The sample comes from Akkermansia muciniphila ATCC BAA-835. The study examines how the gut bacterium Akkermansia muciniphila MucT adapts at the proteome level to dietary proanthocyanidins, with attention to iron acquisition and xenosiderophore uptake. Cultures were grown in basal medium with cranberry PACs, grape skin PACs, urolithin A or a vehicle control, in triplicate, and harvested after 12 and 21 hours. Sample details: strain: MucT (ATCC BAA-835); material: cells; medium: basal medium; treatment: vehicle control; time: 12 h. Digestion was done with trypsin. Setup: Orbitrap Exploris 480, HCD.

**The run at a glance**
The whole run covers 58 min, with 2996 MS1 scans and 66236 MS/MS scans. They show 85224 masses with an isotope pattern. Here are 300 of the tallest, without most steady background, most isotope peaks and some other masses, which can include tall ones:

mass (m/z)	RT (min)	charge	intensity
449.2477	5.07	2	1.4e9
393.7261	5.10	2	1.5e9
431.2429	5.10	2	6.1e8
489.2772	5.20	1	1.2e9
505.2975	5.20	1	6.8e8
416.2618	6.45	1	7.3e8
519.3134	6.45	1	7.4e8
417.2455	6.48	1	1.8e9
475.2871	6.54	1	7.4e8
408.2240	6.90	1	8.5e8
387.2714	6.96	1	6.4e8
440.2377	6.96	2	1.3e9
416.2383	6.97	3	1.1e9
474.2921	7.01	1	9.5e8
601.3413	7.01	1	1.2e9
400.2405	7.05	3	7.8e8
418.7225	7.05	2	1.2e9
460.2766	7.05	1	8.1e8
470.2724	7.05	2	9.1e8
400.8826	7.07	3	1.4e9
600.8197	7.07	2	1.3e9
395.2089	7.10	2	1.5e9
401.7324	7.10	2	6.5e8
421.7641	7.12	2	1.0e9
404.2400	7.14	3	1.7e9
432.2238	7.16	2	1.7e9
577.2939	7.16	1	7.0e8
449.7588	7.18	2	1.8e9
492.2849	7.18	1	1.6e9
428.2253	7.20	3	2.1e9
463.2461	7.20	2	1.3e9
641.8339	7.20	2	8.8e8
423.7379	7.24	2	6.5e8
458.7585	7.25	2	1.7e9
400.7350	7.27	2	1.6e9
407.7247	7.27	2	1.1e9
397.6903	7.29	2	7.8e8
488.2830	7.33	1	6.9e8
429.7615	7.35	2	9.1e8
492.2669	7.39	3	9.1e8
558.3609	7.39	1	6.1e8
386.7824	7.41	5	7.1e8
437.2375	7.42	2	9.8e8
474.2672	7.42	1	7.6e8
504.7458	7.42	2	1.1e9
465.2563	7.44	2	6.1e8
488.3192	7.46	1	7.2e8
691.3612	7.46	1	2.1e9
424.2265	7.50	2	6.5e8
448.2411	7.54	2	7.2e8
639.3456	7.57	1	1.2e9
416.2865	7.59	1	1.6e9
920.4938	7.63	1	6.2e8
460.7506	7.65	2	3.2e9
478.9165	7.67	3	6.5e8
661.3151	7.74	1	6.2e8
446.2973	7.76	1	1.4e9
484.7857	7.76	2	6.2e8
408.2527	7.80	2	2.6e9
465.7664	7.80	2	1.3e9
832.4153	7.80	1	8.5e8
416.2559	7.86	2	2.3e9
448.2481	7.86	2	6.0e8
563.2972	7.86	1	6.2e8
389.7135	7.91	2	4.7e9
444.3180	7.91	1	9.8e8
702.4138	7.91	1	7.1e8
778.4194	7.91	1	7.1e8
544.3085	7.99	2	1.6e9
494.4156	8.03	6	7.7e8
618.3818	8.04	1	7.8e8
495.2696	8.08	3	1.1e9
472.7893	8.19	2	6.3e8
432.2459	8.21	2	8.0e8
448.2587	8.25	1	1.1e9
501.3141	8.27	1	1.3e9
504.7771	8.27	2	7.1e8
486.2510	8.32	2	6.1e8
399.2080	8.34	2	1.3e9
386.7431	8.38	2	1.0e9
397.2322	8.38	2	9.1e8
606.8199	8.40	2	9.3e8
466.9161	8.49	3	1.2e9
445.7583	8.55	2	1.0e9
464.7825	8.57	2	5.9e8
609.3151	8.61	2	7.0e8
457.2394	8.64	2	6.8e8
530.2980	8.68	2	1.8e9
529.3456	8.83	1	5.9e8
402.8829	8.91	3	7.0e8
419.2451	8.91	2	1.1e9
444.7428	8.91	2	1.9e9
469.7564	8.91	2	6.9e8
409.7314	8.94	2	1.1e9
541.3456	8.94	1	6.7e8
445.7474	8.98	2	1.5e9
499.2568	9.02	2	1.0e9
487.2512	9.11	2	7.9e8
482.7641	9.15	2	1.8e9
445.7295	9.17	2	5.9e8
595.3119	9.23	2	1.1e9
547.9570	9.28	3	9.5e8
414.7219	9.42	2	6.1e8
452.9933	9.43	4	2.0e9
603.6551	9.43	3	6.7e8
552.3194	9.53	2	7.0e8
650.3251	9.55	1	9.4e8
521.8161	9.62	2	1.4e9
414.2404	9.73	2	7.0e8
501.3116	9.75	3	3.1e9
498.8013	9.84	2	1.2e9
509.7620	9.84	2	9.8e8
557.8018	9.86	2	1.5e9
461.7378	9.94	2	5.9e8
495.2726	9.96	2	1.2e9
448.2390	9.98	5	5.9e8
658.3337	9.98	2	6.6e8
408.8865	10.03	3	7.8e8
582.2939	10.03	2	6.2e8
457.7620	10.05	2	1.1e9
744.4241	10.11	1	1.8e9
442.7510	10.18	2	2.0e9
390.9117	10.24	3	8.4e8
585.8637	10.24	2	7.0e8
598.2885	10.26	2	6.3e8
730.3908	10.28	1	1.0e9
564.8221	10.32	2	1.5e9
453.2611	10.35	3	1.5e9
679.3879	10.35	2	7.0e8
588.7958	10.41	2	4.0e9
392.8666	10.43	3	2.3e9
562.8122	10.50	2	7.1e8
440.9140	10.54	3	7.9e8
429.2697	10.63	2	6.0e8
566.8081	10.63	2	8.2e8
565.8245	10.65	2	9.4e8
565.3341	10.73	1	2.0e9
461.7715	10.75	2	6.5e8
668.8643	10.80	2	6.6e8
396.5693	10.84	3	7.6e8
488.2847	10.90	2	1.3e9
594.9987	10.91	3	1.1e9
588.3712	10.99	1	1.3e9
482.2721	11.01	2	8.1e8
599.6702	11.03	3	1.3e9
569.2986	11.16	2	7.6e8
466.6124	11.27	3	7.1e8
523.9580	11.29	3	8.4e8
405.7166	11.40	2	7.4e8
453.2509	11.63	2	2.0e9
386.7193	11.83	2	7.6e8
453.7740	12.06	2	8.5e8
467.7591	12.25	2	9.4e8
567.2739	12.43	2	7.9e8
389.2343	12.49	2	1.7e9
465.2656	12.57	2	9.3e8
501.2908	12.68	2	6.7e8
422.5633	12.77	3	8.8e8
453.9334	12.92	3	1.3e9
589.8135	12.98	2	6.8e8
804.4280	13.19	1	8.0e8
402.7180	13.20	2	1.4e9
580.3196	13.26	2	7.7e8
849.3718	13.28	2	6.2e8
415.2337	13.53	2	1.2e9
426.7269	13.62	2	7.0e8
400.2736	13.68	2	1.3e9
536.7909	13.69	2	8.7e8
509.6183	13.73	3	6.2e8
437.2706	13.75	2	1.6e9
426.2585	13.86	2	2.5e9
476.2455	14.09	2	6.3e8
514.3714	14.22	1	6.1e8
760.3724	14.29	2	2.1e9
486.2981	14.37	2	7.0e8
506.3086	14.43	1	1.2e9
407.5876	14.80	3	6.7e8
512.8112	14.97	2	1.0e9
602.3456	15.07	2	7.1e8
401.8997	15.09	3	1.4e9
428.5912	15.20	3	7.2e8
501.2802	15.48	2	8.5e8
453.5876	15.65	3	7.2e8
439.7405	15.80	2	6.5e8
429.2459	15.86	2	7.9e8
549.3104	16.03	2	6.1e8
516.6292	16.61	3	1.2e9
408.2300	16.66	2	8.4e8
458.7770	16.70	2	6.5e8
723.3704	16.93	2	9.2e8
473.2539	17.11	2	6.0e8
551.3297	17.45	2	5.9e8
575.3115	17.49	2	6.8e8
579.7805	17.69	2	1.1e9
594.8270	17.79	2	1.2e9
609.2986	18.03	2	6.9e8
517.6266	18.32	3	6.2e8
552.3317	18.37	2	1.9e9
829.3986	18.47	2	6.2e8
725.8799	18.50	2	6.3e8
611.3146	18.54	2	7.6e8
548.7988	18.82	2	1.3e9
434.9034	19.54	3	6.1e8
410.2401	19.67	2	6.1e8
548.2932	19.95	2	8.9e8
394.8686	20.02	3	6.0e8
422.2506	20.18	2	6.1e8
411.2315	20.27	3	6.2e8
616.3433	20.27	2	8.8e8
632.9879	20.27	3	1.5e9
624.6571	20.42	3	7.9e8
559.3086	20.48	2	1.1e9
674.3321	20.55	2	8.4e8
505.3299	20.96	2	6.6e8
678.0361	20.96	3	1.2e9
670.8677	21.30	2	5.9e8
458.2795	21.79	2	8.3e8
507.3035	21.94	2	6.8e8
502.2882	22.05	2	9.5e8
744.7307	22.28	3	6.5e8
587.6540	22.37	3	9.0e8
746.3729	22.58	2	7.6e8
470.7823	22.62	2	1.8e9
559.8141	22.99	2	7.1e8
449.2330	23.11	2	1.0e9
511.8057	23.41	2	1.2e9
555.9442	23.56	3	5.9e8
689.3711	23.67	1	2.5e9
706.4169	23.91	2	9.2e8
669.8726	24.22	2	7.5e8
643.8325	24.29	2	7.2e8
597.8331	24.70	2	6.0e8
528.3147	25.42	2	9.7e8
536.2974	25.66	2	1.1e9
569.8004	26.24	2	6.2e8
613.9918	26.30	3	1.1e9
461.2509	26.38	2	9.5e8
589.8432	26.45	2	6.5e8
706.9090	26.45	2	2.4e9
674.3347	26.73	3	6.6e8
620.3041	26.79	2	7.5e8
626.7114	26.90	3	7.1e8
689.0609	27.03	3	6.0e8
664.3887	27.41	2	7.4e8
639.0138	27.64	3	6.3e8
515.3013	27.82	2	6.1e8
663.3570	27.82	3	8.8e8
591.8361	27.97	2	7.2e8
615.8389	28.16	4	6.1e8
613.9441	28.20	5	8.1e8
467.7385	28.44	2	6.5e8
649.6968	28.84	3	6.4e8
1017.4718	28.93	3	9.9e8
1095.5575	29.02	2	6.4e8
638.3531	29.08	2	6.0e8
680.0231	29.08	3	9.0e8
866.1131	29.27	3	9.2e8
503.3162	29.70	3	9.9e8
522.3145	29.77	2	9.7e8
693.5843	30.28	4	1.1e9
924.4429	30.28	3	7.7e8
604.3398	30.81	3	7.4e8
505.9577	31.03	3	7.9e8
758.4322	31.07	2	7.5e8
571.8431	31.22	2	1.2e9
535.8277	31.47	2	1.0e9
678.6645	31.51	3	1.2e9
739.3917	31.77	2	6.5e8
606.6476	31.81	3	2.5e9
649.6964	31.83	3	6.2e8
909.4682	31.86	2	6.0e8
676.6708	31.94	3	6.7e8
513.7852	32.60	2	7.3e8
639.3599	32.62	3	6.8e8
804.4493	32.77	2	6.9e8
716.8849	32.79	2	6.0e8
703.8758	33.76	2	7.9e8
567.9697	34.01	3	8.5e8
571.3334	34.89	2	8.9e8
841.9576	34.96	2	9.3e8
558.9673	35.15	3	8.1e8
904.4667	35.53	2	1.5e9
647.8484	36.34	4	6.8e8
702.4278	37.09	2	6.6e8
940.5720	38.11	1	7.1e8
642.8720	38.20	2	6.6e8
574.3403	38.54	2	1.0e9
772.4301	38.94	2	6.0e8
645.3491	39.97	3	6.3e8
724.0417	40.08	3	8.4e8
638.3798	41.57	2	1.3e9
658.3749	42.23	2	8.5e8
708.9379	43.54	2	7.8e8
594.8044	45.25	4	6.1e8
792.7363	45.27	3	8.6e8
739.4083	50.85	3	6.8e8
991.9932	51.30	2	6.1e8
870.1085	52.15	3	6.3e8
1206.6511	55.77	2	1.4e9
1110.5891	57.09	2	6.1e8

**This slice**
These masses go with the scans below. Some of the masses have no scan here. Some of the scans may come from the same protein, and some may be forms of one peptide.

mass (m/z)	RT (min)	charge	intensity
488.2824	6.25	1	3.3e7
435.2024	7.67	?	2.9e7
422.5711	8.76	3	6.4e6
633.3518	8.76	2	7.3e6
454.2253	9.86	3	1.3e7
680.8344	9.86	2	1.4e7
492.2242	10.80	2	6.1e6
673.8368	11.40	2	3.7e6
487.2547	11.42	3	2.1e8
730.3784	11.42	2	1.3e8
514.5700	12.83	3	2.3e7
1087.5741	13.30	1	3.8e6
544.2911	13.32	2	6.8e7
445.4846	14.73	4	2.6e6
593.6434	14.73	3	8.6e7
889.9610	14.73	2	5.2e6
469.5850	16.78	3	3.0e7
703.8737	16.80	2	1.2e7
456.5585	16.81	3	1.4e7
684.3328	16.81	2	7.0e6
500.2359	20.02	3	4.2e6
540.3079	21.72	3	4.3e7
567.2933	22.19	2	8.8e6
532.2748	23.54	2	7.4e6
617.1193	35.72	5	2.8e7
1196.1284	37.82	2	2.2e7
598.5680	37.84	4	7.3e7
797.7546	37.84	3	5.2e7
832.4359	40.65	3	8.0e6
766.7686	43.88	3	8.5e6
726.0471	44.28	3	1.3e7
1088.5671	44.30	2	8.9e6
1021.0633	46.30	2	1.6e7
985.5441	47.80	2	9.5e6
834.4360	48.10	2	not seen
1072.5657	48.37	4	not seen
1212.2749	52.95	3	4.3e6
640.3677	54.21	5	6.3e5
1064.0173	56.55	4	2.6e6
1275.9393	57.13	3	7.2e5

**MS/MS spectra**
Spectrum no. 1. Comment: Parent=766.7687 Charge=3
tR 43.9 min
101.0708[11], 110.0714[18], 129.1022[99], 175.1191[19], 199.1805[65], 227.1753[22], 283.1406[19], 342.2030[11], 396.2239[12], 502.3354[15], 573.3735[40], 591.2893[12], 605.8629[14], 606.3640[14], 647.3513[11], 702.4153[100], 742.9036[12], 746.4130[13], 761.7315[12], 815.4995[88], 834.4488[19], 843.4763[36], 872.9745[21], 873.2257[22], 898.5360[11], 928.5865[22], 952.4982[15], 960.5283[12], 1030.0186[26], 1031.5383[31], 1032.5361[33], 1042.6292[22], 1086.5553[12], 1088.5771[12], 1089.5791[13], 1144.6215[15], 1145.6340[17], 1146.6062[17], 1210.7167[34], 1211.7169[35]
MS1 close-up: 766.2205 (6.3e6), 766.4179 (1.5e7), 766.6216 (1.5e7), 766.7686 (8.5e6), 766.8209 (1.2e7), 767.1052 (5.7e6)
Leading candidate: SLKVGITAGASCPANLIEATILR
Reliability: 90%
Peak assignments: [(175.1191, "y1"), (283.1406, "int. PAN"), (396.2239, "int. PANL"), (502.3354, "y4"), (573.3735, "y5"), (605.8629, "y11++"), (606.3640, "y11++ isotope"), (702.4153, "y6"), (815.4995, "y7"), (898.5360, "b10"), (928.5865, "y8"), (1042.6292, "y9"), (1088.5771, "b12"), (1089.5791, "b12 isotope"), (1210.7167, "y11"), (1211.7169, "y11 isotope")]
Likely interfering peptide: LLDPPLHEFLPQTKEQQLDLAQKIGMPVEVIMR (5+), giving b2 227.1753, b3 342.2030, y5 647.3513, y7 843.4763, y9 1031.5383, y10 1144.6215

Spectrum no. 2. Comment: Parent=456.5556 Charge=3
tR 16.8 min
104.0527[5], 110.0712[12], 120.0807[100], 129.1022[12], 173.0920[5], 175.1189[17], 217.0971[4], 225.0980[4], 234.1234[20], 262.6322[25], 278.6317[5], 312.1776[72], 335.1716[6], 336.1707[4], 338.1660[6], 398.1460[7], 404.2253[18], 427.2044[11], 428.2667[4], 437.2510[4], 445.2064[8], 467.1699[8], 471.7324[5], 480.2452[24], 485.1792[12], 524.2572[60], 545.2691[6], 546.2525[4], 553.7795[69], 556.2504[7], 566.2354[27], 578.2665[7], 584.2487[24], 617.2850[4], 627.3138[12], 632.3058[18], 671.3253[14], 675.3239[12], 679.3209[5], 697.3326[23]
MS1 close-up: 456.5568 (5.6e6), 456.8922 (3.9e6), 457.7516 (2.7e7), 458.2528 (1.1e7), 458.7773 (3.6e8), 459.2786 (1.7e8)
Leading candidate: MEHSVIFPDHR
Reliability: 99%
Peak assignments: [(104.0527, "imm. M"), (110.0712, "imm. H"), (120.0807, "imm. F"), (175.1189, "y1"), (225.0980, "int. HS"), (262.6322, "y4++"), (312.1776, "y2"), (398.1460, "b3"), (427.2044, "y3"), (437.2510, "int. HSVI"), (467.1699, "b4-H2O"), (485.1792, "b4"), (524.2572, "y4"), (556.2504, "a5"), (566.2354, "b5-H2O"), (584.2487, "b5"), (671.3253, "y5"), (679.3209, "b6-H2O"), (697.3326, "b6")]

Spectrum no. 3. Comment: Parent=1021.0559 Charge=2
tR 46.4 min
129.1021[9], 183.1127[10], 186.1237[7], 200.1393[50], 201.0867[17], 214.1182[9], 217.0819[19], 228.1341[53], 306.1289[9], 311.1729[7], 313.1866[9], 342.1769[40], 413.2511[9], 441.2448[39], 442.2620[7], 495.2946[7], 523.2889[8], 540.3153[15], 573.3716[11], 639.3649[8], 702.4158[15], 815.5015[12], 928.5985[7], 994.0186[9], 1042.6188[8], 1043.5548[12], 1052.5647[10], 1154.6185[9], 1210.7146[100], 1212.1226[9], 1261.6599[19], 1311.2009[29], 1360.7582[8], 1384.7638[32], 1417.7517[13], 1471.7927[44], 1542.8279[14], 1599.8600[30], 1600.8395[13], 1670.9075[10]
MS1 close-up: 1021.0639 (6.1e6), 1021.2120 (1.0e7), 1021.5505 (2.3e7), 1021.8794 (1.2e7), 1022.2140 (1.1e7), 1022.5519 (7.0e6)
Against scan 1, this peptide measures about 257.19 Da lighter. Recurring here: scan 1's y5, y6, y7, y8, y9 and y11.
Leading candidate: VGITAGASC(pam)PANLIEATILR
Reliability: 90%
Peak assignments: [(129.1021, "a2"), (200.1393, "int. NL-CO"), (201.0867, "int. EA"), (228.1341, "int. NL"), (442.2620, "b5"), (573.3716, "y5"), (702.4158, "y6"), (815.5015, "y7"), (928.5985, "y8"), (1042.6188, "y9"), (1210.7146, "y11"), (1384.7638, "y12"), (1471.7927, "y13"), (1542.8279, "y14"), (1599.8600, "y15"), (1670.9075, "y16")]

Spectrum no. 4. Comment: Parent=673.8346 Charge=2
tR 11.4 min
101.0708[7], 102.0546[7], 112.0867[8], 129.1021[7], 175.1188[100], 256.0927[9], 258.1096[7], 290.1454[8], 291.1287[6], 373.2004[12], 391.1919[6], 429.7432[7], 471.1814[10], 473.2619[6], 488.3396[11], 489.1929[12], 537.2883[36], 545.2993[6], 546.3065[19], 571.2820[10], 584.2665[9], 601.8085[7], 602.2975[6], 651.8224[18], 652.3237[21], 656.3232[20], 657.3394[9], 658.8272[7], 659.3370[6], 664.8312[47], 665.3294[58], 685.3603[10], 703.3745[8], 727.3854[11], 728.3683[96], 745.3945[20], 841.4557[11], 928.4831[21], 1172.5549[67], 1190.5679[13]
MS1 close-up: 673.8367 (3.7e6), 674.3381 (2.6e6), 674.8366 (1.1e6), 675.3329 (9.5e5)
Leading candidate: GSEQSIPTRTDR
Reliability: 99%
Peak assignments: [(101.0708, "imm. Q"), (102.0546, "imm. E"), (112.0867, "imm. R-NH3"), (175.1188, "y1"), (256.0927, "b3-H2O"), (258.1096, "int. EQ"), (290.1454, "y2"), (373.2004, "y6++"), (391.1919, "y3"), (429.7432, "y7++"), (471.1814, "b5-H2O"), (473.2619, "y8++"), (489.1929, "b5"), (537.2883, "y9++"), (571.2820, "int. PTRTD"), (584.2665, "b6-H2O"), (601.8085, "y10++"), (664.8312, "precursor-H2O++"), (665.3294, "precursor-H2O++ isotope"), (727.3854, "y6-H2O"), (728.3683, "y6-NH3"), (745.3945, "y6"), (841.4557, "y7-NH3"), (928.4831, "y8-NH3"), (1172.5549, "b11")]

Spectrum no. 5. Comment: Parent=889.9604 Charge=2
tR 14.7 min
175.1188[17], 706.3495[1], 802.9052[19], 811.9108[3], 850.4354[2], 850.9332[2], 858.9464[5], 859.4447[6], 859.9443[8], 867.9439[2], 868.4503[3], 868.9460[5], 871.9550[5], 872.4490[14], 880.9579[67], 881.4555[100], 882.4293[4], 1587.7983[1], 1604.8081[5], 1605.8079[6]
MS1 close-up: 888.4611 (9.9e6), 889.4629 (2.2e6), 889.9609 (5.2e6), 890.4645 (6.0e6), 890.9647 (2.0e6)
Leading candidate: YRLGSEQSIPTRTDR
Reliability: 60%
Also possible: something unlisted, probability 40%
Peak assignments: [(175.1188, "y1"), (706.3495, "b6"), (802.9052, "b14++"), (880.9579, "precursor-H2O++"), (881.4555, "precursor-NH3++"), (1587.7983, "b14-NH3"), (1604.8081, "b14"), (1605.8079, "b14 isotope")]

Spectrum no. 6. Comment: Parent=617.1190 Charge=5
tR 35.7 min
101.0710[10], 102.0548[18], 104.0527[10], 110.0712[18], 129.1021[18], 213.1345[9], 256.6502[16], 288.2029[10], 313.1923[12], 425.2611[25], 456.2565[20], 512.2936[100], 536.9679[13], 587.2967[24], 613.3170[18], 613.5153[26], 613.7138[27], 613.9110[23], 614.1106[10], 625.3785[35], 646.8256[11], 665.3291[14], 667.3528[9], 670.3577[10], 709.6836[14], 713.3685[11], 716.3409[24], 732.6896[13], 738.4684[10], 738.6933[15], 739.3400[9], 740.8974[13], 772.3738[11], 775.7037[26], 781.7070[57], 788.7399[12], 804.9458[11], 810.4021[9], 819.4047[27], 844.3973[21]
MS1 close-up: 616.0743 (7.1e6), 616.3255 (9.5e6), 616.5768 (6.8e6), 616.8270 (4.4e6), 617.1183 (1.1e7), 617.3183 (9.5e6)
Leading candidate: RAEVMEQVEKEIQEHYQSELISHIR
Reliability: 45%
Also possible: RAEVMEQVEKEIQQHYQSELISHIR with an M+1 precursor, probability 45%
Different peptides fit this precursor.
Peak assignments (first sequence): [(101.0710, "imm. Q"), (102.0548, "imm. E"), (104.0527, "imm. M"), (110.0712, "imm. H"), (213.1345, "y3++"), (256.6502, "y4++"), (288.2029, "y2"), (313.1923, "y5++"), (425.2611, "y3"), (456.2565, "b4"), (512.2936, "y4"), (587.2967, "b5"), (613.5153, "precursor-H2O^5"), (613.7138, "precursor-NH3^5"), (613.9110, "precursor-NH3^5 isotope"), (614.1106, "precursor-NH3^5 2nd isotope"), (625.3785, "y5"), (665.3291, "b11++"), (716.3409, "b6"), (738.4684, "y6"), (844.3973, "b7")]

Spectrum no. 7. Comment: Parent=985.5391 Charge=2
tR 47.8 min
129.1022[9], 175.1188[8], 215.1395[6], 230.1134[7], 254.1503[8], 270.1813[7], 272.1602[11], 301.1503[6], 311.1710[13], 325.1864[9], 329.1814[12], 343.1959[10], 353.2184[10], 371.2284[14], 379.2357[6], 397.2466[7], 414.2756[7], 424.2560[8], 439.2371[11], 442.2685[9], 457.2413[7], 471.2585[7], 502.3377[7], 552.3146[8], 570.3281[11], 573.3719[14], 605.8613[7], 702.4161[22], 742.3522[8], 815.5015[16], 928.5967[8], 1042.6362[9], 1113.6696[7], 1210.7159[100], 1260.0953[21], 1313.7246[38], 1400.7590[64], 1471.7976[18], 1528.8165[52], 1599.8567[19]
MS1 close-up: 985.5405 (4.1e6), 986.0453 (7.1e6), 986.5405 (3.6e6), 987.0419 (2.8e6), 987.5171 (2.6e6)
Relative to scan 3, this peptide measures about 71.03 Da lighter. Recurring here: that scan's b5, y5, y6, y7, y8, y9 and y11. Moved by the same mass: scan 3's y12 to 1313.7246, y13 to 1400.7590, y14 to 1471.7976, y15 to 1528.8165, y16 to 1599.8567.
Leading candidate: VGITAGASCPANLIEATILR
Reliability: 99%
Peak assignments: [(129.1022, "a2"), (175.1188, "y1"), (215.1395, "int. IT"), (230.1134, "int. TAG"), (254.1503, "int. GIT-H2O"), (270.1813, "b3"), (272.1602, "int. GIT"), (301.1503, "int. TAGA"), (343.1959, "int. GITA"), (353.2184, "b4-H2O"), (371.2284, "b4"), (424.2560, "b5-H2O"), (442.2685, "b5"), (502.3377, "y4"), (552.3146, "b7-H2O"), (570.3281, "b7"), (573.3719, "y5"), (605.8613, "y11++"), (702.4161, "y6"), (742.3522, "b9-H2O"), (815.5015, "y7"), (928.5967, "y8"), (1042.6362, "y9"), (1113.6696, "y10"), (1210.7159, "y11"), (1313.7246, "y12"), (1400.7590, "y13"), (1471.7976, "y14"), (1528.8165, "y15"), (1599.8567, "y16")]

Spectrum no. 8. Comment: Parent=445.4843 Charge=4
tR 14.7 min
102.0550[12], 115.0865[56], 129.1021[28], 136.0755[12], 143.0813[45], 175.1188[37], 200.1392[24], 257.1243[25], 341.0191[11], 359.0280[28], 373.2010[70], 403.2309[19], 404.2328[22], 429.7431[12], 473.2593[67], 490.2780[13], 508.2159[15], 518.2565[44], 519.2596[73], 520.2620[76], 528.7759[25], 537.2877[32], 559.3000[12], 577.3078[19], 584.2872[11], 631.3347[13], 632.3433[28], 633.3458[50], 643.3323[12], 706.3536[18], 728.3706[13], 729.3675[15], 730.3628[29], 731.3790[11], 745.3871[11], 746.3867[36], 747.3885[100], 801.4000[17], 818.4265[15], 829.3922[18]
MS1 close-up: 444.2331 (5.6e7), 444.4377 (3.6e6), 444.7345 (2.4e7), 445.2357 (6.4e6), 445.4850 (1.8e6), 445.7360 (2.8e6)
Relative to scan 4, this peptide measures about 432.25 Da heavier. Recurring here: that scan's y1, y6++, y7++, y8++ and y9++.
Leading candidate: YRLGSEQSIPTRTDR
Reliability: 99%
Peak assignments: [(102.0550, "imm. E"), (136.0755, "imm. Y"), (175.1188, "y1"), (373.2010, "y6++"), (429.7431, "y7++"), (473.2593, "y8++"), (490.2780, "b4"), (528.7759, "y9-NH3++"), (537.2877, "y9++"), (559.3000, "b5-H2O"), (577.3078, "b5"), (706.3536, "b6"), (728.3706, "y6-NH3")]
Likely interfering peptide: AANIDLDR (2+), giving b2 143.0813, b3 257.1243, y3 403.2309, y4 518.2565, y6 745.3871

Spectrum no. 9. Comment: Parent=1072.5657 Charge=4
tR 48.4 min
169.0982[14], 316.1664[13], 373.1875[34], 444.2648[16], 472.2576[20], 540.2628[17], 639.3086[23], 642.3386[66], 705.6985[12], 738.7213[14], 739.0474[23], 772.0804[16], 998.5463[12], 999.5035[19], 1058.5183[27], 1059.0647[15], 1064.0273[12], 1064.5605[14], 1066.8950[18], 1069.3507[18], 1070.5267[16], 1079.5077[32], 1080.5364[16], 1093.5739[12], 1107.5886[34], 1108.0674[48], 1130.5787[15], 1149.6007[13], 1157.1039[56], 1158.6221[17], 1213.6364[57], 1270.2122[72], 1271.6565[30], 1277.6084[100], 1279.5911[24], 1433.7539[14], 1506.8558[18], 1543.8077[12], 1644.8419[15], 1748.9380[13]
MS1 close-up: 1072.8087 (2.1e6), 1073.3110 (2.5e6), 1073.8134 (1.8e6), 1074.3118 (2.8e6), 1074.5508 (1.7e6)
Leading candidate: KLPWKQLDSSYDRVAPDDVVIIPAFGVPTPFMDALEEK
Reliability: 60%
Also possible: something unlisted, probability 40%
Peak assignments: [(316.1664, "int. PAF"), (373.1875, "int. PAFG"), (472.2576, "int. PAFGV"), (540.2628, "y9++"), (639.3086, "y11++"), (705.6985, "b18+++"), (738.7213, "b19+++"), (1079.5077, "y9"), (1157.1039, "b20++"), (1213.6364, "b21++"), (1277.6084, "y11"), (1543.8077, "y28-H2O++"), (1644.8419, "b30-NH3++")]

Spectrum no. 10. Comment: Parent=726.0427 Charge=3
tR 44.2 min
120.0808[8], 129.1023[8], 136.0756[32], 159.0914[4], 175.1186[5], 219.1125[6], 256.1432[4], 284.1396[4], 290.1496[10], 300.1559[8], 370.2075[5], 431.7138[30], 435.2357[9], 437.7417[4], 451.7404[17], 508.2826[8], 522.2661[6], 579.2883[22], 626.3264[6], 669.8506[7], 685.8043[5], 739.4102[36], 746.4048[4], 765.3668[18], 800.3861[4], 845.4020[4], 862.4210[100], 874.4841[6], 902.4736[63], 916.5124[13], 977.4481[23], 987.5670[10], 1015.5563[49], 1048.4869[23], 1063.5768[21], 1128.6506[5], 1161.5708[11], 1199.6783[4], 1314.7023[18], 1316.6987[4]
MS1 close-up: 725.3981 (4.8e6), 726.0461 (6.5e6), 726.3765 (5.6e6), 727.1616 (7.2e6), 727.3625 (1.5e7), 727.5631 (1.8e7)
Leading candidate: DGRPVTLYILADPWGSPYR
Reliability: 99%
Peak assignments: [(136.0756, "imm. Y"), (159.0914, "imm. W"), (175.1186, "y1"), (256.1432, "int. PW-CO"), (284.1396, "int. PW"), (290.1496, "y5++"), (300.1559, "int. LAD"), (370.2075, "b7++"), (431.7138, "y7++"), (435.2357, "y3"), (451.7404, "b8++"), (508.2826, "b9++"), (522.2661, "y4"), (579.2883, "y5"), (626.3264, "b6"), (739.4102, "b7"), (765.3668, "y6"), (845.4020, "y7-NH3"), (862.4210, "y7"), (874.4841, "a8"), (902.4736, "b8"), (977.4481, "y8"), (987.5670, "a9"), (1015.5563, "b9"), (1048.4869, "y9"), (1128.6506, "b10"), (1161.5708, "y10"), (1199.6783, "b11"), (1314.7023, "b12")]

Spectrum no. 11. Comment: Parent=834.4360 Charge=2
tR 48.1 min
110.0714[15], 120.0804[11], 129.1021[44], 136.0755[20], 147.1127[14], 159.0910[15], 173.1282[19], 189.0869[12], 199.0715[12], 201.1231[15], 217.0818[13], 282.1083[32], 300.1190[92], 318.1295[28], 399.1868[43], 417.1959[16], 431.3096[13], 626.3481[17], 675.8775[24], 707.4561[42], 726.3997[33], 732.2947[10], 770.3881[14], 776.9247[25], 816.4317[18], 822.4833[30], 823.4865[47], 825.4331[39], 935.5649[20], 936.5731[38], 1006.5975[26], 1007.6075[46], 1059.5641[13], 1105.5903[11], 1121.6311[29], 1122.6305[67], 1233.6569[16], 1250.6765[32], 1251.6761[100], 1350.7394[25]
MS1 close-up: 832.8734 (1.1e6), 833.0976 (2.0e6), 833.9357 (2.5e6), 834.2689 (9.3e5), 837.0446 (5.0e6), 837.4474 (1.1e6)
Leading candidate: unassigned

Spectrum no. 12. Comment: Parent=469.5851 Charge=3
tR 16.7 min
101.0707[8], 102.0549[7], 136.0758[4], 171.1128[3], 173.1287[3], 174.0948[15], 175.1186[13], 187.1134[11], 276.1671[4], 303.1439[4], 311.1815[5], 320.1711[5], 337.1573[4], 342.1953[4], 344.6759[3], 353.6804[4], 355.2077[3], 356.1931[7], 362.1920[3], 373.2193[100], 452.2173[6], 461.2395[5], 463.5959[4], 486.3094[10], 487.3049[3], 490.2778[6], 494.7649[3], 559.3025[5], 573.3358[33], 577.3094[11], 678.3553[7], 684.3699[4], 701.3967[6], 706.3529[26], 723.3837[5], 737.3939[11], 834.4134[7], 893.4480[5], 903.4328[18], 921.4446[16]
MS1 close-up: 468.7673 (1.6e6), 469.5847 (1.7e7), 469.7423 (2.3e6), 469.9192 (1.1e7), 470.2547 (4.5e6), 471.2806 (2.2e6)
Compared with scan 8, this peptide measures about 372.17 Da lighter. Recurring here: scan 8's b4, b5, b6 and y1. Shifted by that mass, divided by the ion's charge: scan 8's y6++ to 187.1134 (y3++ here).
Leading candidate: YRLGSEQSIPTR
Reliability: 99%
Peak assignments: [(101.0707, "imm. Q"), (102.0549, "imm. E"), (136.0758, "imm. Y"), (171.1128, "int. LG"), (175.1186, "y1"), (187.1134, "y3++"), (276.1671, "y2"), (303.1439, "b2-NH3"), (320.1711, "b2"), (342.1953, "y6-H2O++"), (344.6759, "b6-H2O++"), (353.6804, "b6++"), (355.2077, "y3-H2O"), (356.1931, "y3-NH3"), (373.2193, "y3"), (452.2173, "b8-H2O++"), (486.3094, "y4"), (490.2778, "b4"), (559.3025, "b5-H2O"), (573.3358, "y5"), (577.3094, "b5"), (678.3553, "a6"), (684.3699, "y6-NH3"), (701.3967, "y6"), (706.3529, "b6"), (834.4134, "b7"), (893.4480, "a8"), (903.4328, "b8-H2O"), (921.4446, "b8")]

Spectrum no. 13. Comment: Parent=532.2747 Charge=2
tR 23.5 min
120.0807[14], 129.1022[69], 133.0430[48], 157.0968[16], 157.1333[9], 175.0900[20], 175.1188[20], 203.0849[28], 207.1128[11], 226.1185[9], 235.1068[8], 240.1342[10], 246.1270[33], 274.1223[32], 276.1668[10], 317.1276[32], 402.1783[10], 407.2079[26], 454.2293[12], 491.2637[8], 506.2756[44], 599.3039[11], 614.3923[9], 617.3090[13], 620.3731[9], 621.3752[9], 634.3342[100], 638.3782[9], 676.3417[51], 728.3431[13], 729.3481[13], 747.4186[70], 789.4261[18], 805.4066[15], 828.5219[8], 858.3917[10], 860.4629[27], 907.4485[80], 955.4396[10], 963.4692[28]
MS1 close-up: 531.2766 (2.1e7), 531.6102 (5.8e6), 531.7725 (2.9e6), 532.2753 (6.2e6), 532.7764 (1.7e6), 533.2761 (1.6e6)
Leading candidate: VCALGQGTWK with an M+1 precursor
Reliability: 99%
Peak assignments: [(129.1022, "y1-H2O"), (175.0900, "a2"), (203.0849, "b2"), (246.1270, "a3"), (274.1223, "b3"), (491.2637, "y4"), (676.3417, "y6"), (789.4261, "y7"), (860.4629, "y8"), (963.4692, "y9")]

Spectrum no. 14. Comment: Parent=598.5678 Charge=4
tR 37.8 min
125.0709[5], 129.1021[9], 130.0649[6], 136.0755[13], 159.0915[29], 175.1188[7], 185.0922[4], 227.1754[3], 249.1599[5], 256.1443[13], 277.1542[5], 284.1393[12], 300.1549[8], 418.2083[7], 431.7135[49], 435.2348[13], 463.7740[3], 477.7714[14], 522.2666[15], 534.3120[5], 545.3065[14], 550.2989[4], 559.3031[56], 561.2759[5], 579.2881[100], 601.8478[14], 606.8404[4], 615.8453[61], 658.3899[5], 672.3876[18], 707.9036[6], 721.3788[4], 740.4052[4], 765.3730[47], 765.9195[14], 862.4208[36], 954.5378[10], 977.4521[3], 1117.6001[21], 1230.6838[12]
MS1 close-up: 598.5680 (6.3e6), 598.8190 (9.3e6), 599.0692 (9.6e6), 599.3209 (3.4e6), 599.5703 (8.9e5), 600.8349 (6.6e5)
Relative to scan 10, this peptide measures about 215.14 Da heavier. The peaks in common include that scan's y1, y3, y4, y5, y6, y7, y7++ and y8. Moved by the same mass, divided by the ion's charge: that scan's b7 to 954.5378 (b9 here), b7++ to 477.7714 (b9++ here), b8 to 1117.6001 (b10 here), b8++ to 559.3031 (b10++ here), b9 to 1230.6838 (b11 here).
Leading candidate: SKDGRPVTLYILADPWGSPYR
Reliability: 99%
Peak assignments: [(136.0755, "imm. Y"), (159.0915, "imm. W"), (175.1188, "y1"), (185.0922, "int. SP"), (227.1754, "int. IL"), (249.1599, "int. LY-CO"), (256.1443, "int. PW-CO"), (277.1542, "int. LY"), (284.1393, "int. PW"), (300.1549, "int. LAD"), (418.2083, "y3-NH3"), (431.7135, "y7++"), (435.2348, "y3"), (477.7714, "b9++"), (522.2666, "y4"), (550.2989, "b10-H2O++"), (559.3031, "b10++"), (561.2759, "y5-H2O"), (579.2881, "y5"), (606.8404, "b11-H2O++"), (615.8453, "b11++"), (672.3876, "b12++"), (707.9036, "b13++"), (740.4052, "b7"), (765.3730, "y6"), (862.4208, "y7"), (954.5378, "b9"), (977.4521, "y8"), (1117.6001, "b10"), (1230.6838, "b11")]

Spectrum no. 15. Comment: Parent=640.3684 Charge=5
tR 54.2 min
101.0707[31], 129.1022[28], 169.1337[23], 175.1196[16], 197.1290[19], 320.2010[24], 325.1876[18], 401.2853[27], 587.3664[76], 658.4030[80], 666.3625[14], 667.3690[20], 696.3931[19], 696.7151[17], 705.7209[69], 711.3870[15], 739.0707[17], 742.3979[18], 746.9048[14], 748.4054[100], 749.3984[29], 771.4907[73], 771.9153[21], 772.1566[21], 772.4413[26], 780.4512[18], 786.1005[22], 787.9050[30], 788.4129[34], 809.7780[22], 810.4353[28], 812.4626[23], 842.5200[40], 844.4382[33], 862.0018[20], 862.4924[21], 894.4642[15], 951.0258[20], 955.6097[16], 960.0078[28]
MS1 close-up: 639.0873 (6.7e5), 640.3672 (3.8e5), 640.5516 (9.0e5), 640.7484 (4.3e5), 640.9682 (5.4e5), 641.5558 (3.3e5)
Leading candidate: LSRNPVLMEIAQKHEATPVQIALAWILR
Reliability: 90%
Peak assignments: [(101.0707, "imm. Q"), (169.1337, "int. PV-CO"), (175.1196, "y1"), (197.1290, "int. PV"), (325.1876, "b6-H2O++"), (401.2853, "y3"), (587.3664, "y4"), (658.4030, "y5"), (705.7209, "b19+++"), (748.4054, "b20+++"), (771.4907, "y6"), (786.1005, "b21+++"), (809.7780, "b22+++"), (842.5200, "y7"), (955.6097, "y8"), (960.0078, "b17++")]

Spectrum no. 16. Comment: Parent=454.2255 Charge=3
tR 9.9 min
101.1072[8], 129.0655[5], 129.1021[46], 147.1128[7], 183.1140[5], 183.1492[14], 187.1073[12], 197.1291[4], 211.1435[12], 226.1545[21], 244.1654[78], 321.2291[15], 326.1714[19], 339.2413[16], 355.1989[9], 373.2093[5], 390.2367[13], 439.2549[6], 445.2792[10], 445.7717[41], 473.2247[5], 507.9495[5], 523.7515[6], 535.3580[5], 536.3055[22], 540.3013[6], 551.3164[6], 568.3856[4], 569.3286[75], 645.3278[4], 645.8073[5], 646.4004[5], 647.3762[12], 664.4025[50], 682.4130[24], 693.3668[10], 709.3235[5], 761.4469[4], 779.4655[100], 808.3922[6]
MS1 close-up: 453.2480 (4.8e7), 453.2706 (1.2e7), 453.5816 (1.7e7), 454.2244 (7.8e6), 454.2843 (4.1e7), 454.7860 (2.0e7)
Leading candidate: AGSVTHVQENYR
Reliability: 90%
Peak assignments: [(129.0655, "b2"), (473.2247, "y7++"), (523.7515, "y8++"), (709.3235, "y5"), (808.3922, "y6")]
Likely interfering peptide: KPLPVEPK (2+), giving y1 147.1128, b2 226.1545, y2 244.1654, y3 373.2093, b5 535.3580, y5 569.3286, b6 664.4025, y6 682.4130, y7 779.4655

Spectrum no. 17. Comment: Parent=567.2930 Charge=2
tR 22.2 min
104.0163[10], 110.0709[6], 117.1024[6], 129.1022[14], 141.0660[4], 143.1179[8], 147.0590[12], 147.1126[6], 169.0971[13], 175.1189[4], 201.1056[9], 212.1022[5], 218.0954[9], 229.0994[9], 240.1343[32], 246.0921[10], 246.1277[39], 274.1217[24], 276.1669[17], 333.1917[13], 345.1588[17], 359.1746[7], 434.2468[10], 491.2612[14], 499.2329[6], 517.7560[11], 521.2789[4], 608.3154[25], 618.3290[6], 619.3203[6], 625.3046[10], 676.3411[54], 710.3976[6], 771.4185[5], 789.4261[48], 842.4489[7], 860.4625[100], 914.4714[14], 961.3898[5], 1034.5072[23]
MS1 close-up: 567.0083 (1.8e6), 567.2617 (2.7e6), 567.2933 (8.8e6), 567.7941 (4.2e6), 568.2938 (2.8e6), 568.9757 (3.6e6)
Leading candidate: VC(pam)ALGQGTWK
Reliability: 90%
Peak assignments: [(129.1022, "y1-H2O"), (147.1126, "y1"), (218.0954, "int. C(pam)A-CO"), (246.0921, "int. C(pam)A"), (246.1277, "a2"), (274.1217, "b2"), (333.1917, "y2"), (345.1588, "b3"), (359.1746, "int. C(pam)AL"), (491.2612, "y4"), (517.7560, "y9++"), (619.3203, "y5"), (676.3411, "y6"), (771.4185, "y7-H2O"), (789.4261, "y7"), (842.4489, "y8-H2O"), (860.4625, "y8"), (1034.5072, "y9")]

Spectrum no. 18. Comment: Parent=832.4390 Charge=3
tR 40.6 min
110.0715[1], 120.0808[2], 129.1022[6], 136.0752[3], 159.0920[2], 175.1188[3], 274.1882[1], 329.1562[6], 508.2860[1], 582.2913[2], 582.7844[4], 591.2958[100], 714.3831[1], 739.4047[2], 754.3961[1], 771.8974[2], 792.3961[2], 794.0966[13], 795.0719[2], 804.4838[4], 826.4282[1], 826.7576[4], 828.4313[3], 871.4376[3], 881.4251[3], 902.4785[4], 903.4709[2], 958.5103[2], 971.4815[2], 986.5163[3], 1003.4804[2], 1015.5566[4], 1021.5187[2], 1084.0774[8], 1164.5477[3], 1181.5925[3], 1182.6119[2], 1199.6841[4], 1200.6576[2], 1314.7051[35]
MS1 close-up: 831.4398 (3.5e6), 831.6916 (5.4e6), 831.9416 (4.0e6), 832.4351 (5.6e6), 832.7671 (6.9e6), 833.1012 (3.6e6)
Relative to scan 10, the neutral mass is about 319.19 Da heavier. Recurring here: that scan's b7, b8, b9, b9++, b11, b12 and y1. Moved by the same mass, divided by the ion's charge: that scan's y7 to 1181.5925 (y9 here), y7++ to 591.2958 (y9++ here).
Leading candidate: DGRPVTLYILADPWGSPYRYR
Reliability: 90%
Peak assignments: [(136.0752, "imm. Y"), (159.0920, "imm. W"), (175.1188, "y1"), (329.1562, "b3"), (508.2860, "b9++"), (582.2913, "y9-H2O++"), (582.7844, "y9-NH3++"), (591.2958, "y9++"), (739.4047, "b7"), (754.3961, "y5"), (826.4282, "precursor-H2O+++"), (826.7576, "precursor-NH3+++"), (871.4376, "b16++"), (881.4251, "y7-NH3"), (902.4785, "b8"), (1015.5566, "b9"), (1084.0774, "y18++"), (1164.5477, "y9-NH3"), (1181.5925, "y9"), (1199.6841, "b11"), (1314.7051, "b12")]

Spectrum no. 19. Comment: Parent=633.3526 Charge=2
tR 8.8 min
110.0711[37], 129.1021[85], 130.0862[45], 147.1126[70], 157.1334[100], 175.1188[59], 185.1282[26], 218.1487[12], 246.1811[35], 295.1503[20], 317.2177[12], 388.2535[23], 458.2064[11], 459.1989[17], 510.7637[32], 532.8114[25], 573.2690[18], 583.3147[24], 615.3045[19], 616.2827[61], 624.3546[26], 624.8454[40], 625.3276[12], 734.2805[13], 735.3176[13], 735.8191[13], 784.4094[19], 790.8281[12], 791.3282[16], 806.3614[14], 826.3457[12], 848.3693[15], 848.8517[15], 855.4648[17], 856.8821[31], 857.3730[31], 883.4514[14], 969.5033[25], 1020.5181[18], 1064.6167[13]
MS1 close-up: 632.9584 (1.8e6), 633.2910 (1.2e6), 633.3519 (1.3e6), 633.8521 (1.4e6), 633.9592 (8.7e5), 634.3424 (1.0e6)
Leading candidate: SNPTVREVHVK
Reliability: 99%
Peak assignments: [(110.0711, "imm. H"), (129.1021, "y1-H2O"), (130.0862, "y1-NH3"), (147.1126, "y1"), (246.1811, "y2"), (510.7637, "b9++"), (532.8114, "y9++"), (583.3147, "int. PTVRE"), (855.4648, "a8"), (883.4514, "b8"), (1020.5181, "b9"), (1064.6167, "y9")]

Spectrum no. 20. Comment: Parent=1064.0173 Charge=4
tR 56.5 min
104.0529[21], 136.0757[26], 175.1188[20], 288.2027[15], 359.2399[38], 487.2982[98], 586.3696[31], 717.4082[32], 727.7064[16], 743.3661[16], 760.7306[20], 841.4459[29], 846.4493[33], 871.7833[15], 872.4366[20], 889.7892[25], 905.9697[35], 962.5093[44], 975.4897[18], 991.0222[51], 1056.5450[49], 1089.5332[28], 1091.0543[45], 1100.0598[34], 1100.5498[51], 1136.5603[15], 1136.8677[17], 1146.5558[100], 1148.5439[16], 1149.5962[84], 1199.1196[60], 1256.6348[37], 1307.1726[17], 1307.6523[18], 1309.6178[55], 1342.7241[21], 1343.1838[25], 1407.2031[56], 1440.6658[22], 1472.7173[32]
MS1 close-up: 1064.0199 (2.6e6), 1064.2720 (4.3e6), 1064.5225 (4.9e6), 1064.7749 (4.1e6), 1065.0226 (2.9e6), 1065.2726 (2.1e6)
Leading candidate: SALREADEIDALRAGIELGMSVVDTAEMYGNEEMVGAAIR
Reliability: 99%
Peak assignments: [(104.0529, "imm. M"), (136.0757, "imm. Y"), (175.1188, "y1"), (288.2027, "y2"), (359.2399, "y3"), (487.2982, "y5"), (586.3696, "y6"), (717.4082, "y7"), (743.3661, "b7"), (841.4459, "b16++"), (846.4493, "y8"), (871.7833, "b25+++"), (905.9697, "b17++"), (962.5093, "b18++"), (975.4897, "y9"), (991.0222, "b19++"), (1056.5450, "b20++"), (1089.5332, "y10"), (1091.0543, "b21-H2O++"), (1100.0598, "b21++"), (1146.5558, "y11"), (1149.5962, "b22++"), (1199.1196, "b23++"), (1256.6348, "b24++"), (1307.1726, "b25++"), (1309.6178, "y12"), (1407.2031, "b27++"), (1440.6658, "y13"), (1472.7173, "b28++")]

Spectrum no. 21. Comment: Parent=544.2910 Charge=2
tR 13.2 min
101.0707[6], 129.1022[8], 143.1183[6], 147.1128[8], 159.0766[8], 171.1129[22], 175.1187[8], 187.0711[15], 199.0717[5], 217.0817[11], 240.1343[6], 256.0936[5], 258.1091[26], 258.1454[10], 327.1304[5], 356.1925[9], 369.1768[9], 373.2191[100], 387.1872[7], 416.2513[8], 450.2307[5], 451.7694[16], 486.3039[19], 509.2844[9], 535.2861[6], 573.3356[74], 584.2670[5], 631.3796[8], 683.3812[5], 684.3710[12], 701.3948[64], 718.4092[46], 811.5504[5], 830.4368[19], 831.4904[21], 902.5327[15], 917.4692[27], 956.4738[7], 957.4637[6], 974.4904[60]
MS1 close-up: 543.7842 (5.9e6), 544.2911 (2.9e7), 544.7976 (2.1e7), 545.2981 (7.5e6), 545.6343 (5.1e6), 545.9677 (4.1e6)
Relative to scan 12, this peptide measures about 319.17 Da lighter. Shared peaks include scan 12's y1, y3, y4, y5 and y6. Moved by the same mass: that scan's b4 to 171.1129 (b2 here), b5 to 258.1454 (b3 here), b6 to 387.1872 (b4 here).
Leading candidate: LGSEQSIPTR
Reliability: 99%
Peak assignments: [(101.0707, "imm. Q"), (143.1183, "a2"), (171.1129, "b2"), (175.1187, "y1"), (199.0717, "int. SE-H2O"), (217.0817, "int. SE"), (240.1343, "b3-H2O"), (258.1091, "int. EQ"), (258.1454, "b3"), (356.1925, "y3-NH3"), (369.1768, "b4-H2O"), (373.2191, "y3"), (387.1872, "b4"), (450.2307, "y8-H2O++"), (486.3039, "y4"), (535.2861, "precursor-H2O++"), (573.3356, "y5"), (584.2670, "b6-H2O"), (683.3812, "y6-H2O"), (684.3710, "y6-NH3"), (701.3948, "y6"), (830.4368, "y7"), (917.4692, "y8"), (956.4738, "y9-H2O"), (957.4637, "y9-NH3"), (974.4904, "y9")]

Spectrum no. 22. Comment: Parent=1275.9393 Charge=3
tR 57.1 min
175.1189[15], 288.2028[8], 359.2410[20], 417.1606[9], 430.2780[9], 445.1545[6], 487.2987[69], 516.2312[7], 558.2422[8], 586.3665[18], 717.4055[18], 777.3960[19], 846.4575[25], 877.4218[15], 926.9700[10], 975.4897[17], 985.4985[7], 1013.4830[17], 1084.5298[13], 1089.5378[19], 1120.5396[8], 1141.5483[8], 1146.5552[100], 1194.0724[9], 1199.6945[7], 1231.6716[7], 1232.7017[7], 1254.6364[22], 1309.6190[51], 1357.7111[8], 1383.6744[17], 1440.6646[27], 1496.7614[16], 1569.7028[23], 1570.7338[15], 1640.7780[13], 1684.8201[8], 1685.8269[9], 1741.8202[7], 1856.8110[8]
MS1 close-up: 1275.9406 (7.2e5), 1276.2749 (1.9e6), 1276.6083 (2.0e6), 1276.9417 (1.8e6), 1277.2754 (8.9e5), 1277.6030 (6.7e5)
Compared with scan 20, this peptide measures about 427.24 Da lighter. The peaks in common include scan 20's y6, y7, y8, y9, y10, y11, y12 and y13. Moved by the same mass, divided by the ion's charge: scan 20's b19++ to 777.3960 (b15++ here), b23++ to 985.4985 (b19++ here).
Leading candidate: EADEIDALRAGIELGMSVVDTAEMYGNEEMVGAAIR
Reliability: 99%
Peak assignments: [(175.1189, "y1"), (288.2028, "y2"), (359.2410, "y3"), (417.1606, "a4"), (430.2780, "y4"), (445.1545, "b4"), (487.2987, "y5"), (558.2422, "b5"), (586.3665, "y6"), (717.4055, "y7"), (777.3960, "b15++"), (846.4575, "y8"), (877.4218, "b17-H2O++"), (926.9700, "b18-H2O++"), (975.4897, "y9"), (985.4985, "b19++"), (1013.4830, "b9"), (1084.5298, "b10"), (1089.5378, "y10"), (1120.5396, "b22-NH3++"), (1141.5483, "b11"), (1146.5552, "y11"), (1254.6364, "b12"), (1309.6190, "y12"), (1383.6744, "b13"), (1440.6646, "y13"), (1496.7614, "b14"), (1569.7028, "y14"), (1684.8201, "b16"), (1685.8269, "b16 isotope"), (1856.8110, "y17")]

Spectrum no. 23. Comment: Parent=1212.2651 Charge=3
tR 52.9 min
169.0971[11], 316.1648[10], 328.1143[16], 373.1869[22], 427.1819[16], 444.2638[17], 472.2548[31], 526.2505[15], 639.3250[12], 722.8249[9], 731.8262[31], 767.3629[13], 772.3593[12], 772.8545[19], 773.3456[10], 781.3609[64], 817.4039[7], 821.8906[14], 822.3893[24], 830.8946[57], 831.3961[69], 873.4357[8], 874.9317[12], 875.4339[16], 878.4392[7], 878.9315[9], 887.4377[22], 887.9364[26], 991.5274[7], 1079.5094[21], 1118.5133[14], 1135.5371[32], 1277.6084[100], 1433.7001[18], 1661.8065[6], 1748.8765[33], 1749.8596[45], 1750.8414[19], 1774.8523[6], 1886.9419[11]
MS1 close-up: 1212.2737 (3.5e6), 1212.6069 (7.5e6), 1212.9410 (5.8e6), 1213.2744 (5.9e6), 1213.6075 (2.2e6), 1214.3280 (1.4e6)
Leading candidate: QLDSSYDRVAPDDVVIIPAFGVPTPFMDALEEK
Reliability: 90%
Peak assignments: [(169.0971, "int. AP"), (316.1648, "int. PAF"), (328.1143, "int. PDD"), (373.1869, "int. PAFG"), (427.1819, "b4-NH3"), (472.2548, "int. PAFGV"), (526.2505, "int. PDDVV"), (722.8249, "b13-H2O++"), (731.8262, "b13++"), (772.3593, "b14-H2O++"), (772.8545, "b14-NH3++"), (781.3609, "b14++"), (817.4039, "y15-H2O++"), (821.8906, "b15-H2O++"), (822.3893, "b15-NH3++"), (830.8946, "b15++"), (831.3961, "b15++ isotope"), (874.9317, "y16++"), (875.4339, "y16++ isotope"), (878.4392, "b16-H2O++"), (878.9315, "b16-NH3++"), (887.4377, "b16++"), (887.9364, "b16++ isotope"), (1079.5094, "y9"), (1118.5133, "b10-NH3"), (1135.5371, "b10"), (1277.6084, "y11"), (1433.7001, "y13"), (1886.9419, "b17")]

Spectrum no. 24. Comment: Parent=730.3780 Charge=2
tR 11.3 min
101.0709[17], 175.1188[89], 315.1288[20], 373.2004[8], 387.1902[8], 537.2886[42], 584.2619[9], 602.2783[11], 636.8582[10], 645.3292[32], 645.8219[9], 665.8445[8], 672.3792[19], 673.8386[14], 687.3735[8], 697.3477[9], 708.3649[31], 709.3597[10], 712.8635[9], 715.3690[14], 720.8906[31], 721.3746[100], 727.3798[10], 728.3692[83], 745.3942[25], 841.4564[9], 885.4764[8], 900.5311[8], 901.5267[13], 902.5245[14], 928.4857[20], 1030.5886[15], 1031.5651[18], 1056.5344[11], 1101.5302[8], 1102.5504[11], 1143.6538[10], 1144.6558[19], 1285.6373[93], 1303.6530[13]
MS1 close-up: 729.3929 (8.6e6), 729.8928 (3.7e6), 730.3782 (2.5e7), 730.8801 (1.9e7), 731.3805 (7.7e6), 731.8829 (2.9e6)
Relative to scan 4, the neutral mass is about 113.09 Da heavier. The two peak together, so the shorter may have broken off the longer in the ion source. Shared peaks include that scan's y1, y6, y6++ and y9++. Moved by the same mass: scan 4's b5 to 602.2783 (b6 here), b11 to 1285.6373 (b12 here).
Leading candidate: LGSEQSIPTRTDR
Reliability: 99%
Peak assignments: [(101.0709, "imm. Q"), (175.1188, "y1"), (373.2004, "y6++"), (387.1902, "b4"), (537.2886, "y9++"), (584.2619, "b6-H2O"), (602.2783, "b6"), (645.3292, "y11++"), (673.8386, "y12++"), (697.3477, "b7-H2O"), (715.3690, "b7"), (721.3746, "precursor-H2O++"), (727.3798, "y6-H2O"), (728.3692, "y6-NH3"), (745.3942, "y6"), (841.4564, "y7-NH3"), (928.4857, "y8-NH3"), (1056.5344, "y9-NH3"), (1285.6373, "b12")]

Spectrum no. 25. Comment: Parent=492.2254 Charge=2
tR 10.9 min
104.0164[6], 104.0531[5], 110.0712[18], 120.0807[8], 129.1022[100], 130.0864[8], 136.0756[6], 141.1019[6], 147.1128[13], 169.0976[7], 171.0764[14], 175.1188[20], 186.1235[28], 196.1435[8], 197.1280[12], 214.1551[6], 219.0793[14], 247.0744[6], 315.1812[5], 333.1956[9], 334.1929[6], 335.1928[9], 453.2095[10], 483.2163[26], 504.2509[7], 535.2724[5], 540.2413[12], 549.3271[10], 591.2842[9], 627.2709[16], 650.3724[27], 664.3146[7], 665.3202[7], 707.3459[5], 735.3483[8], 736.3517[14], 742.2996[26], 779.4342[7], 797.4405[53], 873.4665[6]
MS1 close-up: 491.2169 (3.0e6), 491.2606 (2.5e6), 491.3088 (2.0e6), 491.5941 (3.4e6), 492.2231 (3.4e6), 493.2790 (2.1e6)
Leading candidate: QLDSSYDR
Reliability: 99%
Peak assignments: [(136.0756, "imm. Y"), (175.1188, "y1"), (214.1551, "a2"), (453.2095, "y3"), (483.2163, "precursor-H2O++"), (540.2413, "y4"), (627.2709, "y5"), (742.2996, "y6")]
Likely interfering peptide: GKFTTLSTK (2+), giving y1 147.1128, b2 186.1235, y3 335.1928, y5 549.3271, y6 650.3724, y7 797.4405

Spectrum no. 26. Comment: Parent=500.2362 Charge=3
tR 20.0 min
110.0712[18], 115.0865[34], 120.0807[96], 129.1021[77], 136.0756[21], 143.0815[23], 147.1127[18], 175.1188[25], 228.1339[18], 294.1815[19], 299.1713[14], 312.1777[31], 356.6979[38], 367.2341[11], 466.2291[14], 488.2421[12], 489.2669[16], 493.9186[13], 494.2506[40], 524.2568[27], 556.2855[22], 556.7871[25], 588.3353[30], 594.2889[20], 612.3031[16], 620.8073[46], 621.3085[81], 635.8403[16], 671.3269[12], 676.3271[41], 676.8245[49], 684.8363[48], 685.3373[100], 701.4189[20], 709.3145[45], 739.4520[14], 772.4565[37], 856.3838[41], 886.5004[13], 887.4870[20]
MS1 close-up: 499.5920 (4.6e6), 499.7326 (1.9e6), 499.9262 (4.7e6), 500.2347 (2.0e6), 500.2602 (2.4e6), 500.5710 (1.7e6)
Relative to scan 2, this peptide measures about 131.04 Da heavier. The peaks in common include that scan's y1, y2, y4 and y5.
Leading candidate: MMEHSVIFPDHR
Reliability: 90%
Peak assignments: [(110.0712, "imm. H"), (120.0807, "imm. F"), (175.1188, "y1"), (312.1777, "y2"), (524.2568, "y4"), (671.3269, "y5")]
Likely interfering peptide: LNALVVEGGK (2+), giving y1 147.1127, b2 228.1339, b3 299.1713, y5 489.2669, y6 588.3353, y7 701.4189, y8 772.4565, y9 886.5004

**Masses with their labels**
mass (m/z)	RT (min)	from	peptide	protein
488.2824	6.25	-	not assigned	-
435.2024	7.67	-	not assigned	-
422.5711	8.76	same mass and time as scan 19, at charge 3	SNPTVREVHVK	Prepilin-type N-terminal cleavage/methylation domain-containing protein (B2ULL6)
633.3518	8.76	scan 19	SNPTVREVHVK	Prepilin-type N-terminal cleavage/methylation domain-containing protein (B2ULL6)
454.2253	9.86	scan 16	AGSVTHVQENYR	Aldo/keto reductase (B2UMN7)
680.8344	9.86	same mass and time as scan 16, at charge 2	AGSVTHVQENYR	Aldo/keto reductase (B2UMN7)
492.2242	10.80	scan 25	QLDSSYDR	ispH
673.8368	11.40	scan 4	GSEQSIPTRTDR	Prepilin-type N-terminal cleavage/methylation domain-containing protein (B2ULL6)
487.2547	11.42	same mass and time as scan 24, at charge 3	LGSEQSIPTRTDR	Prepilin-type N-terminal cleavage/methylation domain-containing protein (B2ULL6)
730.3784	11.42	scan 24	LGSEQSIPTRTDR	Prepilin-type N-terminal cleavage/methylation domain-containing protein (B2ULL6)
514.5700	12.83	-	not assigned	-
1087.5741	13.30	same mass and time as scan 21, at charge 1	LGSEQSIPTR	Prepilin-type N-terminal cleavage/methylation domain-containing protein (B2ULL6)
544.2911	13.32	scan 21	LGSEQSIPTR	Prepilin-type N-terminal cleavage/methylation domain-containing protein (B2ULL6)
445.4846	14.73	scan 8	YRLGSEQSIPTRTDR	Prepilin-type N-terminal cleavage/methylation domain-containing protein (B2ULL6)
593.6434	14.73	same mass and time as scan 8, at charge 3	YRLGSEQSIPTRTDR	Prepilin-type N-terminal cleavage/methylation domain-containing protein (B2ULL6)
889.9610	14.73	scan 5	YRLGSEQSIPTRTDR (uncertain)	Prepilin-type N-terminal cleavage/methylation domain-containing protein (B2ULL6), if the peptide is right
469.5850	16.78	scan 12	YRLGSEQSIPTR	Prepilin-type N-terminal cleavage/methylation domain-containing protein (B2ULL6)
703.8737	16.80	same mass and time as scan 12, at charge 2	YRLGSEQSIPTR	Prepilin-type N-terminal cleavage/methylation domain-containing protein (B2ULL6)
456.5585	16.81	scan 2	MEHSVIFPDHR	Aldo/keto reductase (B2UMN7)
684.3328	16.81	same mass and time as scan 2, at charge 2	MEHSVIFPDHR	Aldo/keto reductase (B2UMN7)
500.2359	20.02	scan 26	MMEHSVIFPDHR	Aldo/keto reductase (B2UMN7)
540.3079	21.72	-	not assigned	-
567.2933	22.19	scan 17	VC(pam)ALGQGTWK	Aldo/keto reductase (B2UMN7)
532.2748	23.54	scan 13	VCALGQGTWK with an M+1 precursor	Aldo/keto reductase (B2UMN7)
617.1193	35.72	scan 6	RAEVMEQVEKEIQEHYQSELISHIR (only a guess)	ispH (or a close relative), if the peptide is right
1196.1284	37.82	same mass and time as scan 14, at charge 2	SKDGRPVTLYILADPWGSPYR	Prepilin-type N-terminal cleavage/methylation domain-containing protein (B2ULL6)
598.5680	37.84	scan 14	SKDGRPVTLYILADPWGSPYR	Prepilin-type N-terminal cleavage/methylation domain-containing protein (B2ULL6)
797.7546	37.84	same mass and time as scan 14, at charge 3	SKDGRPVTLYILADPWGSPYR	Prepilin-type N-terminal cleavage/methylation domain-containing protein (B2ULL6)
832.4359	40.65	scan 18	DGRPVTLYILADPWGSPYRYR	Prepilin-type N-terminal cleavage/methylation domain-containing protein (B2ULL6)
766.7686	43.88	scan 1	SLKVGITAGASCPANLIEATILR	ispH
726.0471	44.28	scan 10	DGRPVTLYILADPWGSPYR	Prepilin-type N-terminal cleavage/methylation domain-containing protein (B2ULL6)
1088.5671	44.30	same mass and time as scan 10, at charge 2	DGRPVTLYILADPWGSPYR	Prepilin-type N-terminal cleavage/methylation domain-containing protein (B2ULL6)
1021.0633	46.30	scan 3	VGITAGASC(pam)PANLIEATILR	ispH
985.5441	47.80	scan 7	VGITAGASCPANLIEATILR	ispH
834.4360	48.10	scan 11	not assigned	-
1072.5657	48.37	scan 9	KLPWKQLDSSYDRVAPDDVVIIPAFGVPTPFMDALEEK (uncertain)	ispH, if the peptide is right
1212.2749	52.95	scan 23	QLDSSYDRVAPDDVVIIPAFGVPTPFMDALEEK	ispH
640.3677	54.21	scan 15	LSRNPVLMEIAQKHEATPVQIALAWILR	Aldo/keto reductase (B2UMN7)
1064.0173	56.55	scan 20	SALREADEIDALRAGIELGMSVVDTAEMYGNEEMVGAAIR	Aldo/keto reductase (B2UMN7)
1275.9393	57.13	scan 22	EADEIDALRAGIELGMSVVDTAEMYGNEEMVGAAIR	Aldo/keto reductase (B2UMN7)

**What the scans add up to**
- Scans 1, 3, 7, 23 and 25: 4 peptides of 4-hydroxy-3-methylbut-2-enyl diphosphate reductase (ispH, B2UM22). These scans cover residues 111-143 and 371-393 of its 399 residues. Scans 6 and 9 may belong here too.
- Scans 2, 13, 15, 16, 17, 20, 22 and 26: 7 peptides of Aldo/keto reductase (Amuc_1775, B2UMN7). These scans cover residues 1-12, 14-23, 27-66, 198-225 and 235-246 of its 276 residues.
- Scans 4, 8, 10, 12, 14, 18, 19, 21 and 24: 9 peptides of Prepilin-type N-terminal cleavage/methylation domain-containing protein (Amuc_1583, B2ULL6). These scans cover residues 131-177 of its 222 residues. Scan 5 may belong here too.